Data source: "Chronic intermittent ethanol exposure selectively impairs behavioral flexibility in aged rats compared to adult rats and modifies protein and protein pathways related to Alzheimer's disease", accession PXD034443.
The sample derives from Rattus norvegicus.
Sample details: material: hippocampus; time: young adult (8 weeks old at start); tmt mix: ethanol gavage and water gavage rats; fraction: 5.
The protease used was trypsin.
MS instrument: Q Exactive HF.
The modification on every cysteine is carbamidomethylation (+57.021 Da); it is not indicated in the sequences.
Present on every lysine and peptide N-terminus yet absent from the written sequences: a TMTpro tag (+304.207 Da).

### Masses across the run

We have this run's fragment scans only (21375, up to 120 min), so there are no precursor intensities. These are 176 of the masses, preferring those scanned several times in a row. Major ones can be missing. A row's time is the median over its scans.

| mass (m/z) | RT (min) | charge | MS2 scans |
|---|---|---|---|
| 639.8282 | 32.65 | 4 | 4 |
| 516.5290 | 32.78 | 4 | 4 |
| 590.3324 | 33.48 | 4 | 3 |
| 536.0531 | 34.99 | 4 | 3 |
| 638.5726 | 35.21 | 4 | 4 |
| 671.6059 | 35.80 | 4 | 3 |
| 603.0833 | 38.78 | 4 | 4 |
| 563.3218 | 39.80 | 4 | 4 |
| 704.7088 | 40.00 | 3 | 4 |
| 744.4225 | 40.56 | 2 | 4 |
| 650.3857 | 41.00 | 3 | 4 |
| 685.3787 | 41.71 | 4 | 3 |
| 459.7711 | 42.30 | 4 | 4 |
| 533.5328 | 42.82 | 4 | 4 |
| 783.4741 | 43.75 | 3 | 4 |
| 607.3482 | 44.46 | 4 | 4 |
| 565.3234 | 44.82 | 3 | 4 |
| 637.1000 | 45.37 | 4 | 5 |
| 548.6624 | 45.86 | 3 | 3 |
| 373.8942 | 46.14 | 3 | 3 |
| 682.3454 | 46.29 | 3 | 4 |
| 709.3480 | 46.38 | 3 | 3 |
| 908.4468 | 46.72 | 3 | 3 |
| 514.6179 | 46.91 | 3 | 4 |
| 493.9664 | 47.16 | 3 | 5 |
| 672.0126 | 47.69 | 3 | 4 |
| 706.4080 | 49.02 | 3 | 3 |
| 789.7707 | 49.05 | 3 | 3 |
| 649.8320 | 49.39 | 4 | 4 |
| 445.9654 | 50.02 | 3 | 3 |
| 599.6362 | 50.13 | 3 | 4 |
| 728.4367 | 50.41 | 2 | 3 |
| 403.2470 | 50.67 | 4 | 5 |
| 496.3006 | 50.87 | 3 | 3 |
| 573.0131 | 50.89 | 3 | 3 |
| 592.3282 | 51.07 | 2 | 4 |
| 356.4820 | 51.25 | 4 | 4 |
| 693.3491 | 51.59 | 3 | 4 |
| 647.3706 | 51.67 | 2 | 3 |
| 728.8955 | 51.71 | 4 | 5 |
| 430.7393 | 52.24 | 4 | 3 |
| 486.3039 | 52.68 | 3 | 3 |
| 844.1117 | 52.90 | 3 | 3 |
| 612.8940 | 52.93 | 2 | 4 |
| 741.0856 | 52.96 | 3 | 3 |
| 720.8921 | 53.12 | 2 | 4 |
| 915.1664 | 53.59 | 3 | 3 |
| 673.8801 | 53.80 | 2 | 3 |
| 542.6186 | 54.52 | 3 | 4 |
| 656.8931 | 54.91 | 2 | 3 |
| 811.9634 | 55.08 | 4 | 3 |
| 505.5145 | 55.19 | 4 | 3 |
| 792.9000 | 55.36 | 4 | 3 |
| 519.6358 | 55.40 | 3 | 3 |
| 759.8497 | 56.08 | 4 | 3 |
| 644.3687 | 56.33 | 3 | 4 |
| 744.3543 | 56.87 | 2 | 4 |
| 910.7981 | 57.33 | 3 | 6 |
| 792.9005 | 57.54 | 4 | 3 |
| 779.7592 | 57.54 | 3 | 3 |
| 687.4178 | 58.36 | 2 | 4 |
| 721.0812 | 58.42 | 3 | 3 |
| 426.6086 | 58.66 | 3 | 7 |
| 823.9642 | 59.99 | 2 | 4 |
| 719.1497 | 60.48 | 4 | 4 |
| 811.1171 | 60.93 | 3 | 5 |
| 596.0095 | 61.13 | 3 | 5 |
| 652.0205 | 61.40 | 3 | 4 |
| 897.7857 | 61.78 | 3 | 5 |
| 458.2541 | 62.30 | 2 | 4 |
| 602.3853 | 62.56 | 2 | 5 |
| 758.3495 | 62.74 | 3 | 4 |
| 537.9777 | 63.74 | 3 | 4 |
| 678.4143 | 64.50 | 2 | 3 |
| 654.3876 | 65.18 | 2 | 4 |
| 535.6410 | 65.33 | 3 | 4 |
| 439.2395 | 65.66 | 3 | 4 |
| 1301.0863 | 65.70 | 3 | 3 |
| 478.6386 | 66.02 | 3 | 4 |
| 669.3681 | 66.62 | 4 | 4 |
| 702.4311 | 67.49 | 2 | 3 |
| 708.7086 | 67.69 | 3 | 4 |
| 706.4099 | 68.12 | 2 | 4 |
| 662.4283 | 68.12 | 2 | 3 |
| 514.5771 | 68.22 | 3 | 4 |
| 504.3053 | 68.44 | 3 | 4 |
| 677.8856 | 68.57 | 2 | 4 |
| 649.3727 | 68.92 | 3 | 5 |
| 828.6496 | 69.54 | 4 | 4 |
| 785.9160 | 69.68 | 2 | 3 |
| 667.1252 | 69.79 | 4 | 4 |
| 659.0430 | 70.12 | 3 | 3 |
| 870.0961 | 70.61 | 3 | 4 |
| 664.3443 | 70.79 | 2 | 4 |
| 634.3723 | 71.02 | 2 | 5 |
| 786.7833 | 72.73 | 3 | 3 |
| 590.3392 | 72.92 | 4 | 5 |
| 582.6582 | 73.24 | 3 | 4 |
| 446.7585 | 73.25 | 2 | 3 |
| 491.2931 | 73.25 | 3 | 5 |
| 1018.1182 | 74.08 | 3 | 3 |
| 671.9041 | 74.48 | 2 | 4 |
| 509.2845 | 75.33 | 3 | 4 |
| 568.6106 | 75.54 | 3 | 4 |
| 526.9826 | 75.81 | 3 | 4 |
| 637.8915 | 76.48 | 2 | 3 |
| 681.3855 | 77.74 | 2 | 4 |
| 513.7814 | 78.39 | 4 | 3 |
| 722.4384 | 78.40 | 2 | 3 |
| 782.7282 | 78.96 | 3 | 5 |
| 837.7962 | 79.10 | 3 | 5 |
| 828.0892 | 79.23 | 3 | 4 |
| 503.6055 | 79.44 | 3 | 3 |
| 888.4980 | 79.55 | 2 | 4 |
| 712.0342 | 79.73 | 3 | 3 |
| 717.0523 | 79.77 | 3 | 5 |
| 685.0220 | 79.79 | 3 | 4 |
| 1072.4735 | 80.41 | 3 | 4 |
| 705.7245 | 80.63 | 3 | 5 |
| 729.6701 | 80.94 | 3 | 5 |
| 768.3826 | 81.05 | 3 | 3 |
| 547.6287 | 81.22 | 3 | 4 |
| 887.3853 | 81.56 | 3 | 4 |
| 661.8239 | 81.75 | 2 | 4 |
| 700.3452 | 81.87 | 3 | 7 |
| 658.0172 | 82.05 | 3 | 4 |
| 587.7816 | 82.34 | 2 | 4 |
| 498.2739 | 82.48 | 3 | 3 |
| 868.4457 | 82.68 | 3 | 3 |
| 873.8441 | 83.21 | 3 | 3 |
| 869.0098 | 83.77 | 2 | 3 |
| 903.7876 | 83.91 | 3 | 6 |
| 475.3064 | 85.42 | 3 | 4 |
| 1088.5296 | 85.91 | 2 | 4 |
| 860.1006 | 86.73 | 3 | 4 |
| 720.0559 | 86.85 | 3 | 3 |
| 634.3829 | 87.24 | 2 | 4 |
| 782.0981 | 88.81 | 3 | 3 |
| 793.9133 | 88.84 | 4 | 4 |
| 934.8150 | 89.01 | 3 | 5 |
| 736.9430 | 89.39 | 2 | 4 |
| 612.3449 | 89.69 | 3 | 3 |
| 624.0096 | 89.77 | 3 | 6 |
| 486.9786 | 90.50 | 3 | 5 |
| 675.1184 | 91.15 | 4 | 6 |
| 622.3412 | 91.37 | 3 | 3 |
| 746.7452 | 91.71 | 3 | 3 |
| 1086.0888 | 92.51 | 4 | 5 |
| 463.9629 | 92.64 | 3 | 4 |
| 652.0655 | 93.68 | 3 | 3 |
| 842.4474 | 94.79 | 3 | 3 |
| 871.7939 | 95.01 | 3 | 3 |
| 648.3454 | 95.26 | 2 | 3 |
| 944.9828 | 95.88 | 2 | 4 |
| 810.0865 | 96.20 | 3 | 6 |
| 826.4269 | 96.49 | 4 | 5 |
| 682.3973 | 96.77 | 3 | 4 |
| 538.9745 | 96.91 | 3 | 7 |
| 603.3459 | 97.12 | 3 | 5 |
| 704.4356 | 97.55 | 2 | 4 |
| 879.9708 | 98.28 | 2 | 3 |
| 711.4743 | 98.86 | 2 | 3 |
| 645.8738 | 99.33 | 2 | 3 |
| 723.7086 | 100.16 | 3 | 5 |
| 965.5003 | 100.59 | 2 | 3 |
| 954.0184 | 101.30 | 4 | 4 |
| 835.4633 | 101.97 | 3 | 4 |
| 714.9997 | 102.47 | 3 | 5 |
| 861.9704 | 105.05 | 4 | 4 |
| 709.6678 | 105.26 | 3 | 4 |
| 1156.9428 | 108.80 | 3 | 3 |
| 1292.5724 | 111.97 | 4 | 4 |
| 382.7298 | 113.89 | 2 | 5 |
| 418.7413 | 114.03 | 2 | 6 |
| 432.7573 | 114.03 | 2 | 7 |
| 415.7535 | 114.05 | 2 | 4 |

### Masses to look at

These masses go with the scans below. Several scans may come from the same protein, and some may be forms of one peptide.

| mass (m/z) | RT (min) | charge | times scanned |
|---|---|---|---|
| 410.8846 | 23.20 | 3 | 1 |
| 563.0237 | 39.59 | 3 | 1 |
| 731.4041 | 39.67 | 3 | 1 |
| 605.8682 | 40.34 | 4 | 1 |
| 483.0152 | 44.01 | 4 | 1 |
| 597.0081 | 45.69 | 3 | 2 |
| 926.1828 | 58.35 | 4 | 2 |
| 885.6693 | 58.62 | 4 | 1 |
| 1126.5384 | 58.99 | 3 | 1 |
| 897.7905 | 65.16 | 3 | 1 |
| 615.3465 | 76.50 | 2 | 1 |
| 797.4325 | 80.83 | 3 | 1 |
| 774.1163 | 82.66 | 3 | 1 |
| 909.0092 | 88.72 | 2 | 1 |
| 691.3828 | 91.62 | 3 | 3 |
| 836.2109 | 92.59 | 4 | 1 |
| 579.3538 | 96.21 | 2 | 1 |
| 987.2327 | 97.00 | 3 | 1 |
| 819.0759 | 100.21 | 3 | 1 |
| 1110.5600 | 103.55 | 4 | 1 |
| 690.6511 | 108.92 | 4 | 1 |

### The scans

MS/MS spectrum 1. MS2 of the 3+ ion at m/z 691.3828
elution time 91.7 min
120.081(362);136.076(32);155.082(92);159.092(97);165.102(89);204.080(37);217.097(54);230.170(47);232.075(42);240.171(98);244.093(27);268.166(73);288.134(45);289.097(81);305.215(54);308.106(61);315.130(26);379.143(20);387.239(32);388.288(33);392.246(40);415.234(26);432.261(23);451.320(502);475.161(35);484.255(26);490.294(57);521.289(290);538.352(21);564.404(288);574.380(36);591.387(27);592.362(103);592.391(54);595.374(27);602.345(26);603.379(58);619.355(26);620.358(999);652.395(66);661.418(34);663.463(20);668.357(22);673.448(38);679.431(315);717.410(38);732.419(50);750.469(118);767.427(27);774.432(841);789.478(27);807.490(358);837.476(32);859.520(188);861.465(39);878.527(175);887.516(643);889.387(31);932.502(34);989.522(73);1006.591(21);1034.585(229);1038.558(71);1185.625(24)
Candidates:
#1 SEVPGIFCAGADLK (0.99)
From: Methylglutaconyl-CoA hydratase, mitochondrial (Auh, F1LU71)
Fragment annotation:
- y1, 451.32
- y2, 564.40
- y3, 679.43
- y4, 750.47
- y5, 807.49
- y6, 878.53
- y7, 1038.56
- y8, 1185.63
- b1, 392.25
- b2, 521.29
- b3, 620.36
- b4, 717.41
- b5, 774.43
- b6, 887.52
- b7, 1034.59
- y3-H2O, 661.42
- y5-H2O, 789.48
- y12-H2O++, 767.43
- b3-H2O, 602.35
- a3, 592.36
- a6, 859.52
- a7, 1006.59
- internal PG, 155.08
- internal CA-CO, 204.08
- internal CA, 232.08
- internal GAD, 244.09
- internal PGI, 268.17
- internal CAG, 289.10
- internal FC, 308.11
- internal AGAD, 315.13
- internal FCA, 379.14
- internal PGIF, 415.23
- immonium F, 120.08
- cleaved tag, 305.22

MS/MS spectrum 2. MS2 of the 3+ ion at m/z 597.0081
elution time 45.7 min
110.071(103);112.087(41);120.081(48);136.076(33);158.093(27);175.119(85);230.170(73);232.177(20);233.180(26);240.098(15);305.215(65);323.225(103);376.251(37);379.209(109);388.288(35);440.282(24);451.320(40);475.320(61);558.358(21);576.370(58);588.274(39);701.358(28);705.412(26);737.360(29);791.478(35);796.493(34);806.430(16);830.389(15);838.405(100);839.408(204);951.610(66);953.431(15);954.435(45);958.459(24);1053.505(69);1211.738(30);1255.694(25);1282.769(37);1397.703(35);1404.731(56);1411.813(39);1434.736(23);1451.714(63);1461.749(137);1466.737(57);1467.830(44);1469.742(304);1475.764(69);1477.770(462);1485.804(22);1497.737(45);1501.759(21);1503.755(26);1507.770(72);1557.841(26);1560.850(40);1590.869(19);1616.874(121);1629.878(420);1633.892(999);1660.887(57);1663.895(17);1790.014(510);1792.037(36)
Candidates:
#1 KVDTGTAEGFR (0.90)
From: Thyroid hormone receptor interactor 11 (Trip11, D4ABD7)
Fragment annotation:
- y1, 175.12
- y3, 379.21
- y7, 737.36
- y8, 838.41
- y9, 953.43
- b3, 951.61
- b9, 1467.83
- y1-NH3, 158.09
- immonium R-NH3, 112.09
- immonium F, 120.08
- cleaved tag, 305.22

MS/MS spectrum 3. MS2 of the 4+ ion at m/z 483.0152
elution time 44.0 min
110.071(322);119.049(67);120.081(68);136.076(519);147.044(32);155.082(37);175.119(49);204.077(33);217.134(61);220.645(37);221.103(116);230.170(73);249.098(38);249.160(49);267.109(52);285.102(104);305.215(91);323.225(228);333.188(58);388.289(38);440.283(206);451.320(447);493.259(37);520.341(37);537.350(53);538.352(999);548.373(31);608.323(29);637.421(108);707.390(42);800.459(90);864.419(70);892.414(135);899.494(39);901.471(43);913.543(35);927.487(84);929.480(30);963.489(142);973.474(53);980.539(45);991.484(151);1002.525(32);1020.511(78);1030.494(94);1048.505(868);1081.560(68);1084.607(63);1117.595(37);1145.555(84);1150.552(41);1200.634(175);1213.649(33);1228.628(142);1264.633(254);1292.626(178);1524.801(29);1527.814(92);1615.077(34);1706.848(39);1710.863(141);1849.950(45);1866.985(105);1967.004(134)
Candidates:
#1 M[Oxidation]HSSEVGPFVSK (0.98)
From: Methylglutaconyl-CoA hydratase, mitochondrial (Auh, F1LU71)
Fragment annotation:
- y1, 451.32
- y2, 538.35
- y3, 637.42
- b5, 892.41
- b6, 991.48
- b7, 1048.51
- b8, 1145.56
- b9, 1292.63
- y2-H2O, 520.34
- b6-CH4SO, 927.49
- b6-H2O, 973.47
- b7-H2O, 1030.49
- b8-CH4SO, 1081.56
- b9-CH4SO, 1228.63
- a5, 864.42
- a6, 963.49
- a7, 1020.51
- a9, 1264.63
- internal GP, 155.08
- immonium H, 110.07
- immonium F, 120.08
- cleaved tag, 305.22

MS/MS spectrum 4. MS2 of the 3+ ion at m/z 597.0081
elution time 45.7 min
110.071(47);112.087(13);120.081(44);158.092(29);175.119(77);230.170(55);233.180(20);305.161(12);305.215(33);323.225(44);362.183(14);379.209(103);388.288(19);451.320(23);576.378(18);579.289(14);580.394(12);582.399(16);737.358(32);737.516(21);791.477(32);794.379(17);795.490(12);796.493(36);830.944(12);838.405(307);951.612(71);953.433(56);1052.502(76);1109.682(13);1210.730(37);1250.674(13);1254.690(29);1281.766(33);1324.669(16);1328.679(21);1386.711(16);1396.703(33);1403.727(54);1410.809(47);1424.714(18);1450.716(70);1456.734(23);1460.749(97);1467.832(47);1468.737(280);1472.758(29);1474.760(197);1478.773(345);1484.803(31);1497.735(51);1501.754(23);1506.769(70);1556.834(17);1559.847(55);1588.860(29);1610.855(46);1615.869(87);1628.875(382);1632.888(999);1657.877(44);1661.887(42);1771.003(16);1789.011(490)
The same precursor as scan 2 and at about the same time. The peaks in common include scan 2's b3, b9, y1, y3, y7, y8 and y9.
Candidates:
#1 KVDTGTAEGFR (0.99)
From: Thyroid hormone receptor interactor 11 (Trip11, D4ABD7)
Fragment annotation:
- y1, 175.12
- y3, 379.21
- y5, 579.29
- y7, 737.36
- y8, 838.41
- y9, 953.43
- y10, 1052.50
- b1, 737.52
- b3, 951.61
- b5, 1109.68
- b6, 1210.73
- b7, 1281.77
- b8, 1410.81
- b9, 1467.83
- y1-NH3, 158.09
- y2-NH3, 305.16
- y3-NH3, 362.18
- precursor, 1789.01
- immonium R-NH3, 112.09
- immonium F, 120.08
- cleaved tag, 305.22

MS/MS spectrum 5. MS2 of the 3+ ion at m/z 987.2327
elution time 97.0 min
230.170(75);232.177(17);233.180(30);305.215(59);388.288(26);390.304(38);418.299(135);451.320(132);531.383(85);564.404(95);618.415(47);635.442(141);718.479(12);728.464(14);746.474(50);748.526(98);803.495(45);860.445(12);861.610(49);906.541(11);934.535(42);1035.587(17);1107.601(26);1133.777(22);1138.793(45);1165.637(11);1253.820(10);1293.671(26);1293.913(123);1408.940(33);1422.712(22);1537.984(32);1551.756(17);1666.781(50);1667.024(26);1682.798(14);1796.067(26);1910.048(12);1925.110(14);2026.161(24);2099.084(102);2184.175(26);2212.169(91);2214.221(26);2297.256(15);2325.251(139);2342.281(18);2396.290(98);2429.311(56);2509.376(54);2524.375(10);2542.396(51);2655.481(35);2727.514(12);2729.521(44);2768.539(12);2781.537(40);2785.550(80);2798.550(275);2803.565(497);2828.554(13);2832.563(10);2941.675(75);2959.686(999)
Candidates:
#1 LLSQGMTEEEEDKLLALK (0.99)
From: Phosphoinositide 3-kinase regulatory subunit 4 (Pik3r4, P0C0R5)
Fragment annotation:
- y1, 451.32
- y2, 564.40
- y3, 635.44
- y4, 748.53
- y5, 861.61
- y6, 1293.91
- y7, 1408.94
- y8, 1537.98
- y9, 1667.02
- y10, 1796.07
- y11, 1925.11
- y12, 2026.16
- y14, 2214.22
- y15, 2342.28
- y16, 2429.31
- y17, 2542.40
- b1, 418.30
- b2, 531.38
- b3, 618.42
- b4, 746.47
- b5, 803.50
- b6, 934.54
- b7, 1035.59
- b9, 1293.67
- b10, 1422.71
- b11, 1551.76
- b12, 1666.78
- b13, 2099.08
- b14, 2212.17
- b15, 2325.25
- b16, 2396.29
- b17, 2509.38
- y17-H2O, 2524.38
- b4-H2O, 728.46
- a1, 390.30
- a4, 718.48
- a6, 906.54
- a14, 2184.18
- a15, 2297.26
- precursor, 2959.69
- cleaved tag, 305.22

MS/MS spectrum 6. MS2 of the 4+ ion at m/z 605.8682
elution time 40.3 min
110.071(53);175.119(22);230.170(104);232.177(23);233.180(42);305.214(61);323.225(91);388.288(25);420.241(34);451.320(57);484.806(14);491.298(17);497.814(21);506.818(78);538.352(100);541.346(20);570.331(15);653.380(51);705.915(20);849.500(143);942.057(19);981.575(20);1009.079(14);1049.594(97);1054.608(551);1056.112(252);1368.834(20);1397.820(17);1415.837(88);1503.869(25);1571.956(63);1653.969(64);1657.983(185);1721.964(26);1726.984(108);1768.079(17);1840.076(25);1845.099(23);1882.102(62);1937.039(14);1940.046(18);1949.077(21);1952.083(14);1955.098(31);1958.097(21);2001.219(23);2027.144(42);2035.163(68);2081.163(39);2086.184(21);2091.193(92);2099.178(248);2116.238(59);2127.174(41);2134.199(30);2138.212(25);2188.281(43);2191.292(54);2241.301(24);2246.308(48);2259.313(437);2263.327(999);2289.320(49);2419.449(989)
Candidates:
#1 DKEASKPVDSK (0.90)
From: Thrombospondin type-1 domain-containing protein 7A (Thsd7a, F1MA97)
Fragment annotation:
- y1, 451.32
- y2, 538.35
- y3, 653.38
- y5, 849.50
- y7, 1368.83
- y10, 2001.22
- b1, 420.24
- b3++, 491.30
- b5++, 570.33
- b6, 1571.96
- b8, 1768.08
- b9++, 942.06
- cleaved tag, 305.21

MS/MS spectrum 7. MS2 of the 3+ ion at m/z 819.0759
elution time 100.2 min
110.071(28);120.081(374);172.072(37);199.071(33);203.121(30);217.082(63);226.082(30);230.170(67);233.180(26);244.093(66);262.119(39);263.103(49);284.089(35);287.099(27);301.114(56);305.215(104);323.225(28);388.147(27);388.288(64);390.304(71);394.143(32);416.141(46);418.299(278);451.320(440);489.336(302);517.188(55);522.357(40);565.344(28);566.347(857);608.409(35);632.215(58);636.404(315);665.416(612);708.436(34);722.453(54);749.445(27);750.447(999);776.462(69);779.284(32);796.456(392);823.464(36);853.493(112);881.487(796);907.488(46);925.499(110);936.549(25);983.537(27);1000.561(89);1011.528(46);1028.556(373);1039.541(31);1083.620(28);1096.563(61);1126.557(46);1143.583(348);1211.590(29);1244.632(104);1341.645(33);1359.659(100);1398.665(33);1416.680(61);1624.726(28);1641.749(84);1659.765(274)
Candidates:
#1 IAFNMFDTDGNEMVDK (0.99)
From: Calcium uptake protein 3, mitochondrial (Micu3, A0A8I6A2H6)
Fragment annotation:
- y1, 451.32
- y2, 566.35
- y3, 665.42
- y4, 796.46
- y5, 925.50
- y6, 1039.54
- y7, 1096.56
- y8, 1211.59
- b1, 418.30
- b2, 489.34
- b3, 636.40
- b4, 750.45
- b5, 881.49
- b6, 1028.56
- b7, 1143.58
- b8, 1244.63
- b9, 1359.66
- b10, 1416.68
- b12, 1659.77
- y5-H2O, 907.49
- b6-NH3, 1011.53
- b7-NH3, 1126.56
- b9-H2O, 1341.65
- b10-H2O, 1398.67
- b12-H2O, 1641.75
- a1, 390.30
- a3, 608.41
- a4, 722.45
- a5, 853.49
- a6, 1000.56
- internal GN, 172.07
- internal DT-H2O, 199.07
- internal DT, 217.08
- internal NE-H2O, 226.08
- internal NE, 244.09
- internal FN, 262.12
- internal FD, 263.10
- internal DGN, 287.10
- internal GNE, 301.11
- internal TDGN, 388.15
- internal MFD, 394.14
- internal DGNE, 416.14
- immonium F, 120.08
- cleaved tag, 305.22

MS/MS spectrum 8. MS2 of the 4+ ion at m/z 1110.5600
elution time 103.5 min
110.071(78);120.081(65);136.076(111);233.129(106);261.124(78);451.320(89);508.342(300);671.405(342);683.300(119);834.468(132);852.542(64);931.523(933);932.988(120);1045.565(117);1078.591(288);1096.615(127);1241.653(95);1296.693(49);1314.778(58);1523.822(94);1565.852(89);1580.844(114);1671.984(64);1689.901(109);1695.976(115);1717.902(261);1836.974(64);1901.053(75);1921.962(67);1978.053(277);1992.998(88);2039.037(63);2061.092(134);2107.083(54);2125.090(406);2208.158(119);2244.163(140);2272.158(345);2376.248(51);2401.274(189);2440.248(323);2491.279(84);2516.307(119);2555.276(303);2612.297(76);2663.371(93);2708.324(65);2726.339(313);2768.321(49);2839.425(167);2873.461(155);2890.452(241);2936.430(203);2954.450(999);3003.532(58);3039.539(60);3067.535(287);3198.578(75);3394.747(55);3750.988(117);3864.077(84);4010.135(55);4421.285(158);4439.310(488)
Candidates:
#1 KDEDAENLGHFIM[Oxidation]FPAN[Deamidated]GNIDLMYFPYYGK (0.90)
#2 KDEDAENLGHFIM[Oxidation]FPANGN[Deamidated]IDLMYFPYYGK (0.05)
Same sequence; the site is what is uncertain.
From: Sodium/potassium-transporting ATPase subunit beta-2 (Atp1b2, P13638)
Fragment annotation (top candidate):
- y1, 451.32
- y2, 508.34
- y3, 671.41
- y4, 834.47
- y5, 931.52
- y6, 1078.59
- y7, 1241.65
- b2, 852.54
- b4, 1096.62
- b6, 1296.69
- b8, 1523.82
- b9, 1580.84
- b10, 1717.90
- b11++, 932.99
- b12, 1978.05
- b13, 2125.09
- b14, 2272.16
- b16, 2440.25
- b17, 2555.28
- b18, 2612.30
- b19, 2726.34
- b20, 2839.43
- b21, 2954.45
- b22, 3067.54
- b23, 3198.58
- b13-CH4SO, 2061.09
- b13-H2O, 2107.08
- b14-CH4SO, 2208.16
- b16-CH4SO, 2376.25
- b17-CH4SO, 2491.28
- b19-H2O, 2708.32
- b21-CH4SO, 2890.45
- b21-H2O, 2936.43
- b22-CH4SO, 3003.53
- a10, 1689.90
- a14, 2244.16
- a22, 3039.54
- internal PY-CO, 233.13
- internal PY, 261.12
- immonium H, 110.07
- immonium F, 120.08
- immonium Y, 136.08

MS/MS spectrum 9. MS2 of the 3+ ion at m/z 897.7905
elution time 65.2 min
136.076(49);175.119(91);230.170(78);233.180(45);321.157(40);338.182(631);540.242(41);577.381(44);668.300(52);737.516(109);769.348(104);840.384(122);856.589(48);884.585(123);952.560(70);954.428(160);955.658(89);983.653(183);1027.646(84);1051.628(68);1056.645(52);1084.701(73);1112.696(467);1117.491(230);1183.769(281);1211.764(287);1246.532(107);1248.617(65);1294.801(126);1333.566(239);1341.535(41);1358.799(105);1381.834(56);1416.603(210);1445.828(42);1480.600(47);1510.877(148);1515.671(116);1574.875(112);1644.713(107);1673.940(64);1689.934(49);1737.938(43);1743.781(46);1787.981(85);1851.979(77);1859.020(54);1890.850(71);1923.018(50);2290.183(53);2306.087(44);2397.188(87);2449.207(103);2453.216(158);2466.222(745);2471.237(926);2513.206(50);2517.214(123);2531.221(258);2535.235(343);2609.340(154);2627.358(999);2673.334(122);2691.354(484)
Candidates:
#1 KFVEVM[Oxidation]SEYNATQSDYR (0.99)
From: Syntaxin-1A (Stx1a, P32851)
Fragment annotation:
- y1, 175.12
- y2, 338.18
- y4, 540.24
- y5, 668.30
- y6, 769.35
- y7, 840.38
- y8, 954.43
- y9, 1117.49
- y10, 1246.53
- y11, 1333.57
- y12, 1480.60
- b1, 737.52
- b2, 884.59
- b3, 983.65
- b4, 1112.70
- b5, 1211.76
- b6, 1358.80
- b7, 1445.83
- b8, 1574.88
- b9, 1737.94
- b10, 1851.98
- b11, 1923.02
- y2-NH3, 321.16
- y12-CH4SO, 1416.60
- y13-CH4SO, 1515.67
- y14-CH4SO, 1644.71
- y15-CH4SO, 1743.78
- y16-CH4SO, 1890.85
- b6-CH4SO, 1294.80
- b7-CH4SO, 1381.83
- b8-CH4SO, 1510.88
- b9-CH4SO, 1673.94
- b10-CH4SO, 1787.98
- b11-CH4SO, 1859.02
- b15-CH4SO, 2290.18
- a2, 856.59
- a3, 955.66
- a4, 1084.70
- a5, 1183.77
- precursor, 2691.35
- immonium Y, 136.08

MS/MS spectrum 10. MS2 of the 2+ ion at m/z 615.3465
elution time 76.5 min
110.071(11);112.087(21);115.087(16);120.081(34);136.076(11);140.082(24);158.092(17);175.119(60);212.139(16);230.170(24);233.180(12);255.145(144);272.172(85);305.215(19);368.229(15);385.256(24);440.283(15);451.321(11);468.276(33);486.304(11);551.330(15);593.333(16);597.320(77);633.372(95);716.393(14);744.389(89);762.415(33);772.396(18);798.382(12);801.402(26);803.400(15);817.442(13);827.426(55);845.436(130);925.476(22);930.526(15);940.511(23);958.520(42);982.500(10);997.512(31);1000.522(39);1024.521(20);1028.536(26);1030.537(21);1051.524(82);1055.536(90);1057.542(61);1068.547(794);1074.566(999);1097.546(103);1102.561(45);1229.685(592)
Candidates:
#1 YEFTLPR (0.99)
From: Shisa family member 7 (Shisa7, D3ZPJ0)
Fragment annotation:
- y1, 175.12
- y2, 272.17
- y3, 385.26
- y4, 486.30
- y5, 633.37
- y6, 762.42
- b1, 468.28
- b2, 597.32
- b3, 744.39
- b4, 845.44
- b5, 958.52
- y1-NH3, 158.09
- y2-NH3, 255.15
- y3-NH3, 368.23
- b4-H2O, 827.43
- b5-H2O, 940.51
- a1, 440.28
- a3, 716.39
- a4, 817.44
- a5, 930.53
- precursor, 1229.69
- immonium R-NH3, 112.09
- immonium F, 120.08
- immonium Y, 136.08
- cleaved tag, 305.22

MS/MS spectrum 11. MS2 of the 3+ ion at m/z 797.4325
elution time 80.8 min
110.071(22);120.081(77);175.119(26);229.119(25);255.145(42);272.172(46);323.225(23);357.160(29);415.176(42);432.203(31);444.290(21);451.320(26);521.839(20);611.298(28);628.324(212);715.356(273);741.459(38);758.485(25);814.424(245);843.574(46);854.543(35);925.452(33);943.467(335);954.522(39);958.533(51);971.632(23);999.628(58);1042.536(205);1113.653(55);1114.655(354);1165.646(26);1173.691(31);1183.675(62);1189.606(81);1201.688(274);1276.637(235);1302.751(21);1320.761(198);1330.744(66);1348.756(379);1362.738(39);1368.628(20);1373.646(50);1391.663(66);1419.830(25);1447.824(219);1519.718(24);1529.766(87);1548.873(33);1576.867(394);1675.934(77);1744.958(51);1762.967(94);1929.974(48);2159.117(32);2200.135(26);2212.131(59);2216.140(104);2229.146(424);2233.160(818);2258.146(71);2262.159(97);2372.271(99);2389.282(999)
Candidates:
#1 RPLSIQDSFVEVSPVCPR (0.99)
From: Semaphorin 4B (Sema4b, F1LSV0)
Fragment annotation:
- y1, 175.12
- y2, 272.17
- y3, 432.20
- y5, 628.32
- y6, 715.36
- y7, 814.42
- y8, 943.47
- y9, 1042.54
- y10, 1189.61
- y11, 1276.64
- y12, 1391.66
- y13, 1519.72
- y17, 1929.97
- b4, 758.49
- b6, 999.63
- b7, 1114.66
- b8, 1201.69
- b9, 1348.76
- b10, 1447.82
- b11, 1576.87
- b12, 1675.93
- b13, 1762.97
- y2-NH3, 255.15
- y3-NH3, 415.18
- y5-NH3, 611.30
- y8-H2O, 925.45
- y12-H2O, 1373.65
- b4-NH3, 741.46
- b5-NH3, 854.54
- b8-H2O, 1183.68
- b9-H2O, 1330.74
- b13-H2O, 1744.96
- a6, 971.63
- a8, 1173.69
- a9, 1320.76
- a10, 1419.83
- a11, 1548.87
- internal VE, 229.12
- internal PVC, 357.16
- immonium F, 120.08

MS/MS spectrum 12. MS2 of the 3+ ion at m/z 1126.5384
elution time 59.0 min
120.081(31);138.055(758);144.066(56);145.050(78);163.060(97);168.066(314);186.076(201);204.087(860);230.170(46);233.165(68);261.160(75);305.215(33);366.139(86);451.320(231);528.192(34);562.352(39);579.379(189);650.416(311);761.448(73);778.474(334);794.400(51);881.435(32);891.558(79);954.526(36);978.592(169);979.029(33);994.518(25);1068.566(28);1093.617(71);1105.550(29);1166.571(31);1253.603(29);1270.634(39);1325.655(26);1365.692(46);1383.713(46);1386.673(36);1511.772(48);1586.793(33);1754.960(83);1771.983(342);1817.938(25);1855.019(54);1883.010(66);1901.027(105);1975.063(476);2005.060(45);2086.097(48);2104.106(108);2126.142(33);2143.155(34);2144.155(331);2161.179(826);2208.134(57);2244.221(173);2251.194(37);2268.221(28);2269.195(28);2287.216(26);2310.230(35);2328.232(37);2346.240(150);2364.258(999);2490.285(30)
Candidates:
#1 FLEPYN[Glycan:HexNAc2Hex5]DSIQAQK (0.90)
From: Sodium/potassium-transporting ATPase subunit beta-2 (Atp1b2, P13638)
Fragment annotation:
- y1, 451.32
- y2, 579.38
- y3, 650.42
- y4, 778.47
- y5, 891.56
- y6, 978.59
- y7, 1093.62
- b5, 954.53
- b6, 1068.57
- b8, 1270.63
- b9, 1383.71
- b10, 1511.77
- y2-NH3, 562.35
- y4-NH3, 761.45
- b7-NH3, 1166.57
- b8-NH3, 1253.60
- b9-H2O, 1365.69
- ox HexNAc fragment, 138.06
- ox HexNAc fragment, 144.07
- ox HexNAc-2H2O, 168.07
- ox HexNAc-H2O, 186.08
- ox HexNAc, 204.09
- ox HexHexNAc, 366.14
- ox Hex2HexNAc, 528.19
- Y0, 2161.18
- Y1, 2364.26
- immonium F, 120.08
- cleaved tag, 305.22

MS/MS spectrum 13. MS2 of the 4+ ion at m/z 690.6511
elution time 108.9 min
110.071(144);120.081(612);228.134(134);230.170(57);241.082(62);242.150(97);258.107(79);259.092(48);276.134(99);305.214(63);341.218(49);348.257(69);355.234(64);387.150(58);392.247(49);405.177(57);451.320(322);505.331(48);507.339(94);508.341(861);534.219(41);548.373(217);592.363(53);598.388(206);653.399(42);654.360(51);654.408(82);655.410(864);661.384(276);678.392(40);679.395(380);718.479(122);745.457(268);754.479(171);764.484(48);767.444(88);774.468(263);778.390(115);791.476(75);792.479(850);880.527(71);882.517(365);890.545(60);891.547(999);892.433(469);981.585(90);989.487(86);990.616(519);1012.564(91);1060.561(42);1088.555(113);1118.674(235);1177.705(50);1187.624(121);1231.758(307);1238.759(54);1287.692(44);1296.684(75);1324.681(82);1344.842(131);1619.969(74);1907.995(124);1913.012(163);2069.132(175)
Candidates:
#1 SLSSLVVQLLQFQEEVFGK (0.99)
From: SWI/SNF related, matrix associated, actin dependent regulator of chromatin, subfamily c, member 2 (Smarcc2, D4A510)
Fragment annotation:
- y1, 451.32
- y2, 508.34
- y3, 655.41
- y4, 754.48
- y6, 1012.56
- y8, 1287.69
- b1, 392.25
- b2, 505.33
- b3, 592.36
- b4, 679.40
- b5, 792.48
- b6, 891.55
- b7, 990.62
- b8, 1118.67
- b9, 1231.76
- b10, 1344.84
- b12, 1619.97
- b4-H2O, 661.38
- b5-H2O, 774.47
- a5, 764.48
- internal VQ, 228.13
- internal EE-H2O, 241.08
- internal QL, 242.15
- internal QE, 258.11
- internal EE, 259.09
- internal QF, 276.13
- internal VQL, 341.22
- internal QLL, 355.23
- internal QEE, 387.15
- internal FQE, 405.18
- internal FQEE, 534.22
- immonium F, 120.08
- cleaved tag, 305.21

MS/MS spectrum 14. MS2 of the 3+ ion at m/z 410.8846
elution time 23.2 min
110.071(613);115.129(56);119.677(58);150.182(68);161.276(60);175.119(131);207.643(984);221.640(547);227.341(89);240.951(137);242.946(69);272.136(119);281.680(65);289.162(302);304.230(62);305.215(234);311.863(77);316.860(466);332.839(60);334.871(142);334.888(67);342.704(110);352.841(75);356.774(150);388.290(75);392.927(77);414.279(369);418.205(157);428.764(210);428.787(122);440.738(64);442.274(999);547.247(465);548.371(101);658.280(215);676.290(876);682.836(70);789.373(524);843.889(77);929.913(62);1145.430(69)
Candidates:
#1 HLEEENR (0.99)
From: Methylglutaconyl-CoA hydratase, mitochondrial (Auh, F1LU71)
Fragment annotation:
- y1, 175.12
- y2, 289.16
- y3, 418.21
- y4, 547.25
- y5, 676.29
- y6, 789.37
- b1, 442.27
- b1++, 221.64
- b3++, 342.70
- y2-NH3, 272.14
- y5-H2O, 658.28
- a1, 414.28
- immonium H, 110.07
- cleaved tag, 305.22

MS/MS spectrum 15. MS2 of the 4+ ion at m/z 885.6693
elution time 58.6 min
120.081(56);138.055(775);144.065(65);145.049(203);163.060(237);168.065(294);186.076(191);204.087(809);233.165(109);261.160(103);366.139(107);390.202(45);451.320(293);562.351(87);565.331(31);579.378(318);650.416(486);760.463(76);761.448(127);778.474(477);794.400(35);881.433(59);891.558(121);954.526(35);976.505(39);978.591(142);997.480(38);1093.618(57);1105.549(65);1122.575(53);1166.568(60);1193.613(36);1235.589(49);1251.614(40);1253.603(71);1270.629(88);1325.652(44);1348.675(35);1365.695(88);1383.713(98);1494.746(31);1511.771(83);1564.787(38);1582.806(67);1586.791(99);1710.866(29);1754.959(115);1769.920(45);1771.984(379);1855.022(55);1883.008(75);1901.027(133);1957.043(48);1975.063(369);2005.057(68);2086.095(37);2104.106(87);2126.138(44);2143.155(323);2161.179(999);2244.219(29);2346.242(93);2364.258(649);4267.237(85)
Candidates:
#1 FLEPYN[Glycan:HexNAc2Hex6]DSIQAQK (0.90)
From: Sodium/potassium-transporting ATPase subunit beta-2 (Atp1b2, P13638)
Fragment annotation:
- y1, 451.32
- y2, 579.38
- y3, 650.42
- y4, 778.47
- y5, 891.56
- y6, 978.59
- y7, 1093.62
- b5, 954.53
- b8, 1270.63
- b9, 1383.71
- b10, 1511.77
- b11, 1582.81
- b12, 1710.87
- y2-NH3, 562.35
- y4-H2O, 760.46
- y4-NH3, 761.45
- b7-NH3, 1166.57
- b8-NH3, 1253.60
- b9-H2O, 1365.70
- b10-NH3, 1494.75
- b11-H2O, 1564.79
- ox HexNAc fragment, 138.06
- ox HexNAc fragment, 144.07
- ox HexNAc-2H2O, 168.07
- ox HexNAc-H2O, 186.08
- ox HexNAc, 204.09
- ox HexHexNAc, 366.14
- Y0, 2161.18
- Y1, 2364.26
- immonium F, 120.08

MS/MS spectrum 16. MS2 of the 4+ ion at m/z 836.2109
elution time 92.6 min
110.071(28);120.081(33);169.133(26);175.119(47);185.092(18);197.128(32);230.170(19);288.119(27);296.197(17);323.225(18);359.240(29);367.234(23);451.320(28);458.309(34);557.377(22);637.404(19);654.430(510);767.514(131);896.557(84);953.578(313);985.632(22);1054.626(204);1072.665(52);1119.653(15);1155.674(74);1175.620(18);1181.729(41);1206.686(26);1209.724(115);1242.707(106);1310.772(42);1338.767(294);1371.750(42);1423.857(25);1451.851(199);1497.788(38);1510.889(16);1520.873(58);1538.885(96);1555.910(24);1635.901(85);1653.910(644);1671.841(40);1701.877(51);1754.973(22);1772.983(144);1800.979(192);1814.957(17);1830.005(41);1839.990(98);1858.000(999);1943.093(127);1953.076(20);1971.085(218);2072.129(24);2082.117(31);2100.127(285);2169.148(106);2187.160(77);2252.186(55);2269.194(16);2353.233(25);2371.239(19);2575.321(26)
Candidates:
#1 KTFSHELSDFGLESTTGEIPVVAIR (0.99)
From: Protein disulfide-isomerase A3 (Pdia3, P11598)
Fragment annotation:
- y1, 175.12
- y3, 359.24
- y4, 458.31
- y5, 557.38
- y6, 654.43
- y7, 767.51
- y8, 896.56
- y9, 953.58
- y10, 1054.63
- y11, 1155.67
- y12, 1242.71
- y13, 1371.75
- b3, 985.63
- b4, 1072.67
- b5, 1209.72
- b6, 1338.77
- b7, 1451.85
- b8, 1538.89
- b9, 1653.91
- b10, 1800.98
- b11, 1858.00
- b12, 1971.09
- b13, 2100.13
- b14, 2187.16
- b18, 2575.32
- y6-NH3, 637.40
- b8-H2O, 1520.87
- b9-H2O, 1635.90
- b11-H2O, 1839.99
- b12-H2O, 1953.08
- b13-H2O, 2082.12
- b14-H2O, 2169.15
- b16-H2O, 2371.24
- a5, 1181.73
- a6, 1310.77
- a7, 1423.86
- a8, 1510.89
- a10, 1772.98
- a11, 1830.01
- a12, 1943.09
- a13, 2072.13
- internal PV-CO, 169.13
- internal PV, 197.13
- internal TGE, 288.12
- internal PVV, 296.20
- internal PVVA, 367.23
- immonium H, 110.07
- immonium F, 120.08

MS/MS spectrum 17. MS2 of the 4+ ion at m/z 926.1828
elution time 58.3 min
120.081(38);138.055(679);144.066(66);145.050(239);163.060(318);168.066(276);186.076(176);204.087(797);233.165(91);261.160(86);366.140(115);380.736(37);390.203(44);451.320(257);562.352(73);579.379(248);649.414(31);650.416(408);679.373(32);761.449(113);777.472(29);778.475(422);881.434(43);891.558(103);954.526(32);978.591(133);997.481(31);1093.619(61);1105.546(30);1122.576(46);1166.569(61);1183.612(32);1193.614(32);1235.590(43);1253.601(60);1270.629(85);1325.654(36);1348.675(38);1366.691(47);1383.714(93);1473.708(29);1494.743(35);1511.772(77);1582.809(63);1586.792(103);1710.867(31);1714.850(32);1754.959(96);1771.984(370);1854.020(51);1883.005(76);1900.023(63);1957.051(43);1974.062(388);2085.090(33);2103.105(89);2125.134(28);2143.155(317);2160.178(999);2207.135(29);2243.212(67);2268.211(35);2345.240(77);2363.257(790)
Candidates: no confident match

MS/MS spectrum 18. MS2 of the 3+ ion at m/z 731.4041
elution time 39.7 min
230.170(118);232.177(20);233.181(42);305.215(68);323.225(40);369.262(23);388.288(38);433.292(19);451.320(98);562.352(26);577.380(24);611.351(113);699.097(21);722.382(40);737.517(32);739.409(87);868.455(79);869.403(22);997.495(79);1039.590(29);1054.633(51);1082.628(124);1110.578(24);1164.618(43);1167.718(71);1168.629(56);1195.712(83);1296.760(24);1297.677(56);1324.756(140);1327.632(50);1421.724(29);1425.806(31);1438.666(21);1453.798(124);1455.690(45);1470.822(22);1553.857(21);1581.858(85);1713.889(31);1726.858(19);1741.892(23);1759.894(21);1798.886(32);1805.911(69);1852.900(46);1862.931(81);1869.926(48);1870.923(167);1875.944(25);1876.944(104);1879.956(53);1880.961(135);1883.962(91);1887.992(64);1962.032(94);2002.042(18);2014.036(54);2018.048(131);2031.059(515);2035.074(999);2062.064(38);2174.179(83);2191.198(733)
Candidates:
#1 KQGCIEEQCK (0.99)
From: Dedicator of cytokinesis 11 (Dock11, A0A0G2JV16)
Fragment annotation:
- y1, 451.32
- y2, 611.35
- y3, 739.41
- y4, 868.46
- y5, 997.50
- y6, 1110.58
- y8, 1327.63
- y9, 1455.69
- b1, 737.52
- b1++, 369.26
- b2++, 433.29
- b4, 1082.63
- b5, 1195.71
- b6, 1324.76
- b7, 1453.80
- b8, 1581.86
- b9, 1741.89
- y3-NH3, 722.38
- y9-NH3, 1438.67
- a4, 1054.63
- a5, 1167.72
- a6, 1296.76
- a7, 1425.81
- a8, 1553.86
- a9, 1713.89
- cleaved tag, 305.22

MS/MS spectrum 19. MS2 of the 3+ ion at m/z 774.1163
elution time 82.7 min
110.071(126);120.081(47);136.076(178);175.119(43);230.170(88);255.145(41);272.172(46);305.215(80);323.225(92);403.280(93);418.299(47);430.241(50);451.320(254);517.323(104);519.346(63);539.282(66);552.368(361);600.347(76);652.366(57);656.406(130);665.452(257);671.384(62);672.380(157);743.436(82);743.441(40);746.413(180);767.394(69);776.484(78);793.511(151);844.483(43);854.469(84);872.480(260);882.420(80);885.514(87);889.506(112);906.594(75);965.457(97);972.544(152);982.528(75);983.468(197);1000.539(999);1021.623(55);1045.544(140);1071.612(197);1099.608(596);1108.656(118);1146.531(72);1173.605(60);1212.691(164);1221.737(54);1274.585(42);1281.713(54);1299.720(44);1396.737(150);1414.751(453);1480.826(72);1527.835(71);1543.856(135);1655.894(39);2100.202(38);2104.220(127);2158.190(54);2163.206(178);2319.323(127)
Candidates:
#1 LTHSEQVLSDLQLTK (0.99)
From: Thyroid hormone receptor interactor 11 (Trip11, D4ABD7)
Fragment annotation:
- y1, 451.32
- y2, 552.37
- y3, 665.45
- y4, 793.51
- y5, 906.59
- y6, 1021.62
- y7, 1108.66
- y8, 1221.74
- b1, 418.30
- b2, 519.35
- b3, 656.41
- b4, 743.44
- b5, 872.48
- b6, 1000.54
- b7, 1099.61
- b8, 1212.69
- b9, 1299.72
- b10, 1414.75
- b11, 1527.84
- b12, 1655.89
- y4-NH3, 776.48
- b5-H2O, 854.47
- b6-H2O, 982.53
- b9-H2O, 1281.71
- b10-H2O, 1396.74
- a5, 844.48
- a6, 972.54
- a7, 1071.61
- immonium H, 110.07
- cleaved tag, 305.22

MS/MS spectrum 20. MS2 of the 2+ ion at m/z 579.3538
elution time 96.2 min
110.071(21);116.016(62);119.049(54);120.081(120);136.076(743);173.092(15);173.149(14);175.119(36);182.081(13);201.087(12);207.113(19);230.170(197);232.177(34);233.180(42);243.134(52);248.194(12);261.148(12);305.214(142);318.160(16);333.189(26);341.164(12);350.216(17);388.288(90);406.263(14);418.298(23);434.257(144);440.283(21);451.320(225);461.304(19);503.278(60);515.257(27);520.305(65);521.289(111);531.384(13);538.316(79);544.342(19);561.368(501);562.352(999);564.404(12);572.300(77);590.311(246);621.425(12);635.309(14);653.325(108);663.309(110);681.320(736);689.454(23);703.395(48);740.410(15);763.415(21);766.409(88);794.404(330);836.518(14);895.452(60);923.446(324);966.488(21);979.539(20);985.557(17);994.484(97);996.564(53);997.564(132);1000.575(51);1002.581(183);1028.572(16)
Candidates:
#1 LLGTFFR (0.90)
From: Dedicator of cytokinesis 11 (Dock11, A0A0G2JV16)
Fragment annotation:
- y1, 175.12
- y6, 740.41
- b1, 418.30
- b2, 531.38
- b4, 689.45
- b5, 836.52
- immonium F, 120.08
- cleaved tag, 305.21

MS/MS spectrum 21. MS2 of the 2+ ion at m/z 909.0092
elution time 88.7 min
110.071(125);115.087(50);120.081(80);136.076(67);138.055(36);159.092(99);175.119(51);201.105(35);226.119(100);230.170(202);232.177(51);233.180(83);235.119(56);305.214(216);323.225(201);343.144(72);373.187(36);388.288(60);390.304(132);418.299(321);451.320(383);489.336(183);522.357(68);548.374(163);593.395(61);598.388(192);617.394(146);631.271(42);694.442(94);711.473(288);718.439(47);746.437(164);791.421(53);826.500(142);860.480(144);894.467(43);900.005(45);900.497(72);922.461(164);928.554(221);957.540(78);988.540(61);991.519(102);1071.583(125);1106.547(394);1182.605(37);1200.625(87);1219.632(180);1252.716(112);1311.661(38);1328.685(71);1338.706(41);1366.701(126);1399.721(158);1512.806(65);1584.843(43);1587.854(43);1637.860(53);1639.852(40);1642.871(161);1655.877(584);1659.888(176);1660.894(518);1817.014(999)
Candidates:
#1 LAQENMDLFK (0.99)
From: Catenin alpha-1 (Ctnna1, Q5U302)
Fragment annotation:
- y1, 451.32
- y2, 598.39
- y3, 711.47
- y4, 826.50
- y5, 957.54
- y6, 1071.58
- y7, 1200.63
- y8, 1328.69
- y9, 1399.72
- b1, 418.30
- b2, 489.34
- b3, 617.39
- b4, 746.44
- b5, 860.48
- b6, 991.52
- b7, 1106.55
- b8, 1219.63
- b9, 1366.70
- y3-NH3, 694.44
- y7-H2O, 1182.61
- y8-NH3, 1311.66
- a1, 390.30
- a4, 718.44
- a9, 1338.71
- precursor-H2O++, 900.01
- precursor-NH3++, 900.50
- precursor, 1817.01
- immonium F, 120.08
- cleaved tag, 305.21

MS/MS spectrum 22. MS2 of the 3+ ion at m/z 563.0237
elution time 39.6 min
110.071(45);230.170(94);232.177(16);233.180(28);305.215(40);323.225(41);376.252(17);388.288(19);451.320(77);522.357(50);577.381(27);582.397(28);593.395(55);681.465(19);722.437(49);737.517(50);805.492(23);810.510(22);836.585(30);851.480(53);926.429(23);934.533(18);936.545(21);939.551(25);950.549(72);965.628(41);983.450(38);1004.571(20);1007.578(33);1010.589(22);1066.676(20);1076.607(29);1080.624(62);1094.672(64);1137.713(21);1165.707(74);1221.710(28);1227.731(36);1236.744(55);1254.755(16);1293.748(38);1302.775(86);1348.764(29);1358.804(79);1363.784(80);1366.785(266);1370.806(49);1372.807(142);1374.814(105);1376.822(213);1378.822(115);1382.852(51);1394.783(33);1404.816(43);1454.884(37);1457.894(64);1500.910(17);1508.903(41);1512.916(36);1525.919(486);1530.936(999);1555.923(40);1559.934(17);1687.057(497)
Candidates:
#1 KVEEAAK (0.90)
From: SWI/SNF related, matrix associated, actin dependent regulator of chromatin, subfamily c, member 2 (Smarcc2, D4A510)
Fragment annotation:
- y1, 451.32
- y2, 522.36
- y3, 593.40
- y4, 722.44
- y5, 851.48
- y6, 950.55
- b1, 737.52
- b2, 836.59
- b3, 965.63
- b4, 1094.67
- b5, 1165.71
- b6, 1236.74
- a4, 1066.68
- a5, 1137.71
- precursor, 1687.06
- cleaved tag, 305.22

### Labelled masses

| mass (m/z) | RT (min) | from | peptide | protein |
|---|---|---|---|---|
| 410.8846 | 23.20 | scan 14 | HLEEENR | Auh |
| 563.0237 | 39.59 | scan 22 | KVEEAAK | Smarcc2 |
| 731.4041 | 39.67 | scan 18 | KQGCIEEQCK | Dock11 |
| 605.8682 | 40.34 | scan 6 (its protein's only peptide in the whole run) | DKEASKPVDSK | Thsd7a (rests on one peptide) |
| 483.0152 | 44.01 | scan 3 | M[Oxidation]HSSEVGPFVSK | Auh |
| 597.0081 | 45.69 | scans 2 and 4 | KVDTGTAEGFR | Trip11 |
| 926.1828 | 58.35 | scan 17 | unlabelled | - |
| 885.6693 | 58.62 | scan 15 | FLEPYN[Glycan:HexNAc2Hex6]DSIQAQK | Atp1b2 |
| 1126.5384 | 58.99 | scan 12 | FLEPYN[Glycan:HexNAc2Hex5]DSIQAQK | Atp1b2 |
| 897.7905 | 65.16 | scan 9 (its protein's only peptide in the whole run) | KFVEVM[Oxidation]SEYNATQSDYR | Stx1a (rests on one peptide) |
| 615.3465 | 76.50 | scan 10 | YEFTLPR | Shisa7 |
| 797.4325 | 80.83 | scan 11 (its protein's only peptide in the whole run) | RPLSIQDSFVEVSPVCPR | Sema4b (rests on one peptide) |
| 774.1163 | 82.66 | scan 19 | LTHSEQVLSDLQLTK | Trip11 |
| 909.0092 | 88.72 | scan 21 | LAQENMDLFK | Ctnna1 |
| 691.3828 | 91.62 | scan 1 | SEVPGIFCAGADLK | Auh |
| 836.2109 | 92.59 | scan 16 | KTFSHELSDFGLESTTGEIPVVAIR | Pdia3 |
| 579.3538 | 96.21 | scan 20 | LLGTFFR | Dock11 |
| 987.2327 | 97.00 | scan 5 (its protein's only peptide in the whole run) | LLSQGMTEEEEDKLLALK | Pik3r4 (rests on one peptide) |
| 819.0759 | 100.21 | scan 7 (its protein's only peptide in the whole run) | IAFNMFDTDGNEMVDK | Micu3 (rests on one peptide) |
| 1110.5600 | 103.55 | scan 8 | KDEDAENLGHFIM[Oxidation]FPAN[Deamidated]GNIDLMYFPYYGK (site uncertain) | Atp1b2 |
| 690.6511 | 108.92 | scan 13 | SLSSLVVQLLQFQEEVFGK | Smarcc2 |

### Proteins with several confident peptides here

- Scans 1, 3 and 14: 3 peptides of Methylglutaconyl-CoA hydratase, mitochondrial (Auh, F1LU71). These scans cover residues 57-63, 107-120 and 125-136 of its 315 residues.
- Scans 2, 4 and 19: 2 peptides of Thyroid hormone receptor interactor 11 (Trip11, D4ABD7). These scans cover residues 498-512 and 1827-1837 of its 1910 residues.
- Scans 8, 12 and 15: 2 peptides of Sodium/potassium-transporting ATPase subunit beta-2 (Atp1b2, P13638). These scans cover residues 113-125 and 204-233 of its 290 residues.
- Scans 13 and 22: 2 peptides of SWI/SNF related, matrix associated, actin dependent regulator of chromatin, subfamily c, member 2 (Smarcc2, D4A510). These scans cover residues 48-66 and 749-755 of its 1247 residues.
- Scans 18 and 20: 2 peptides of Dedicator of cytokinesis 11 (Dock11, A0A0G2JV16). These scans cover residues 1772-1778 and 1888-1897 of its 2086 residues.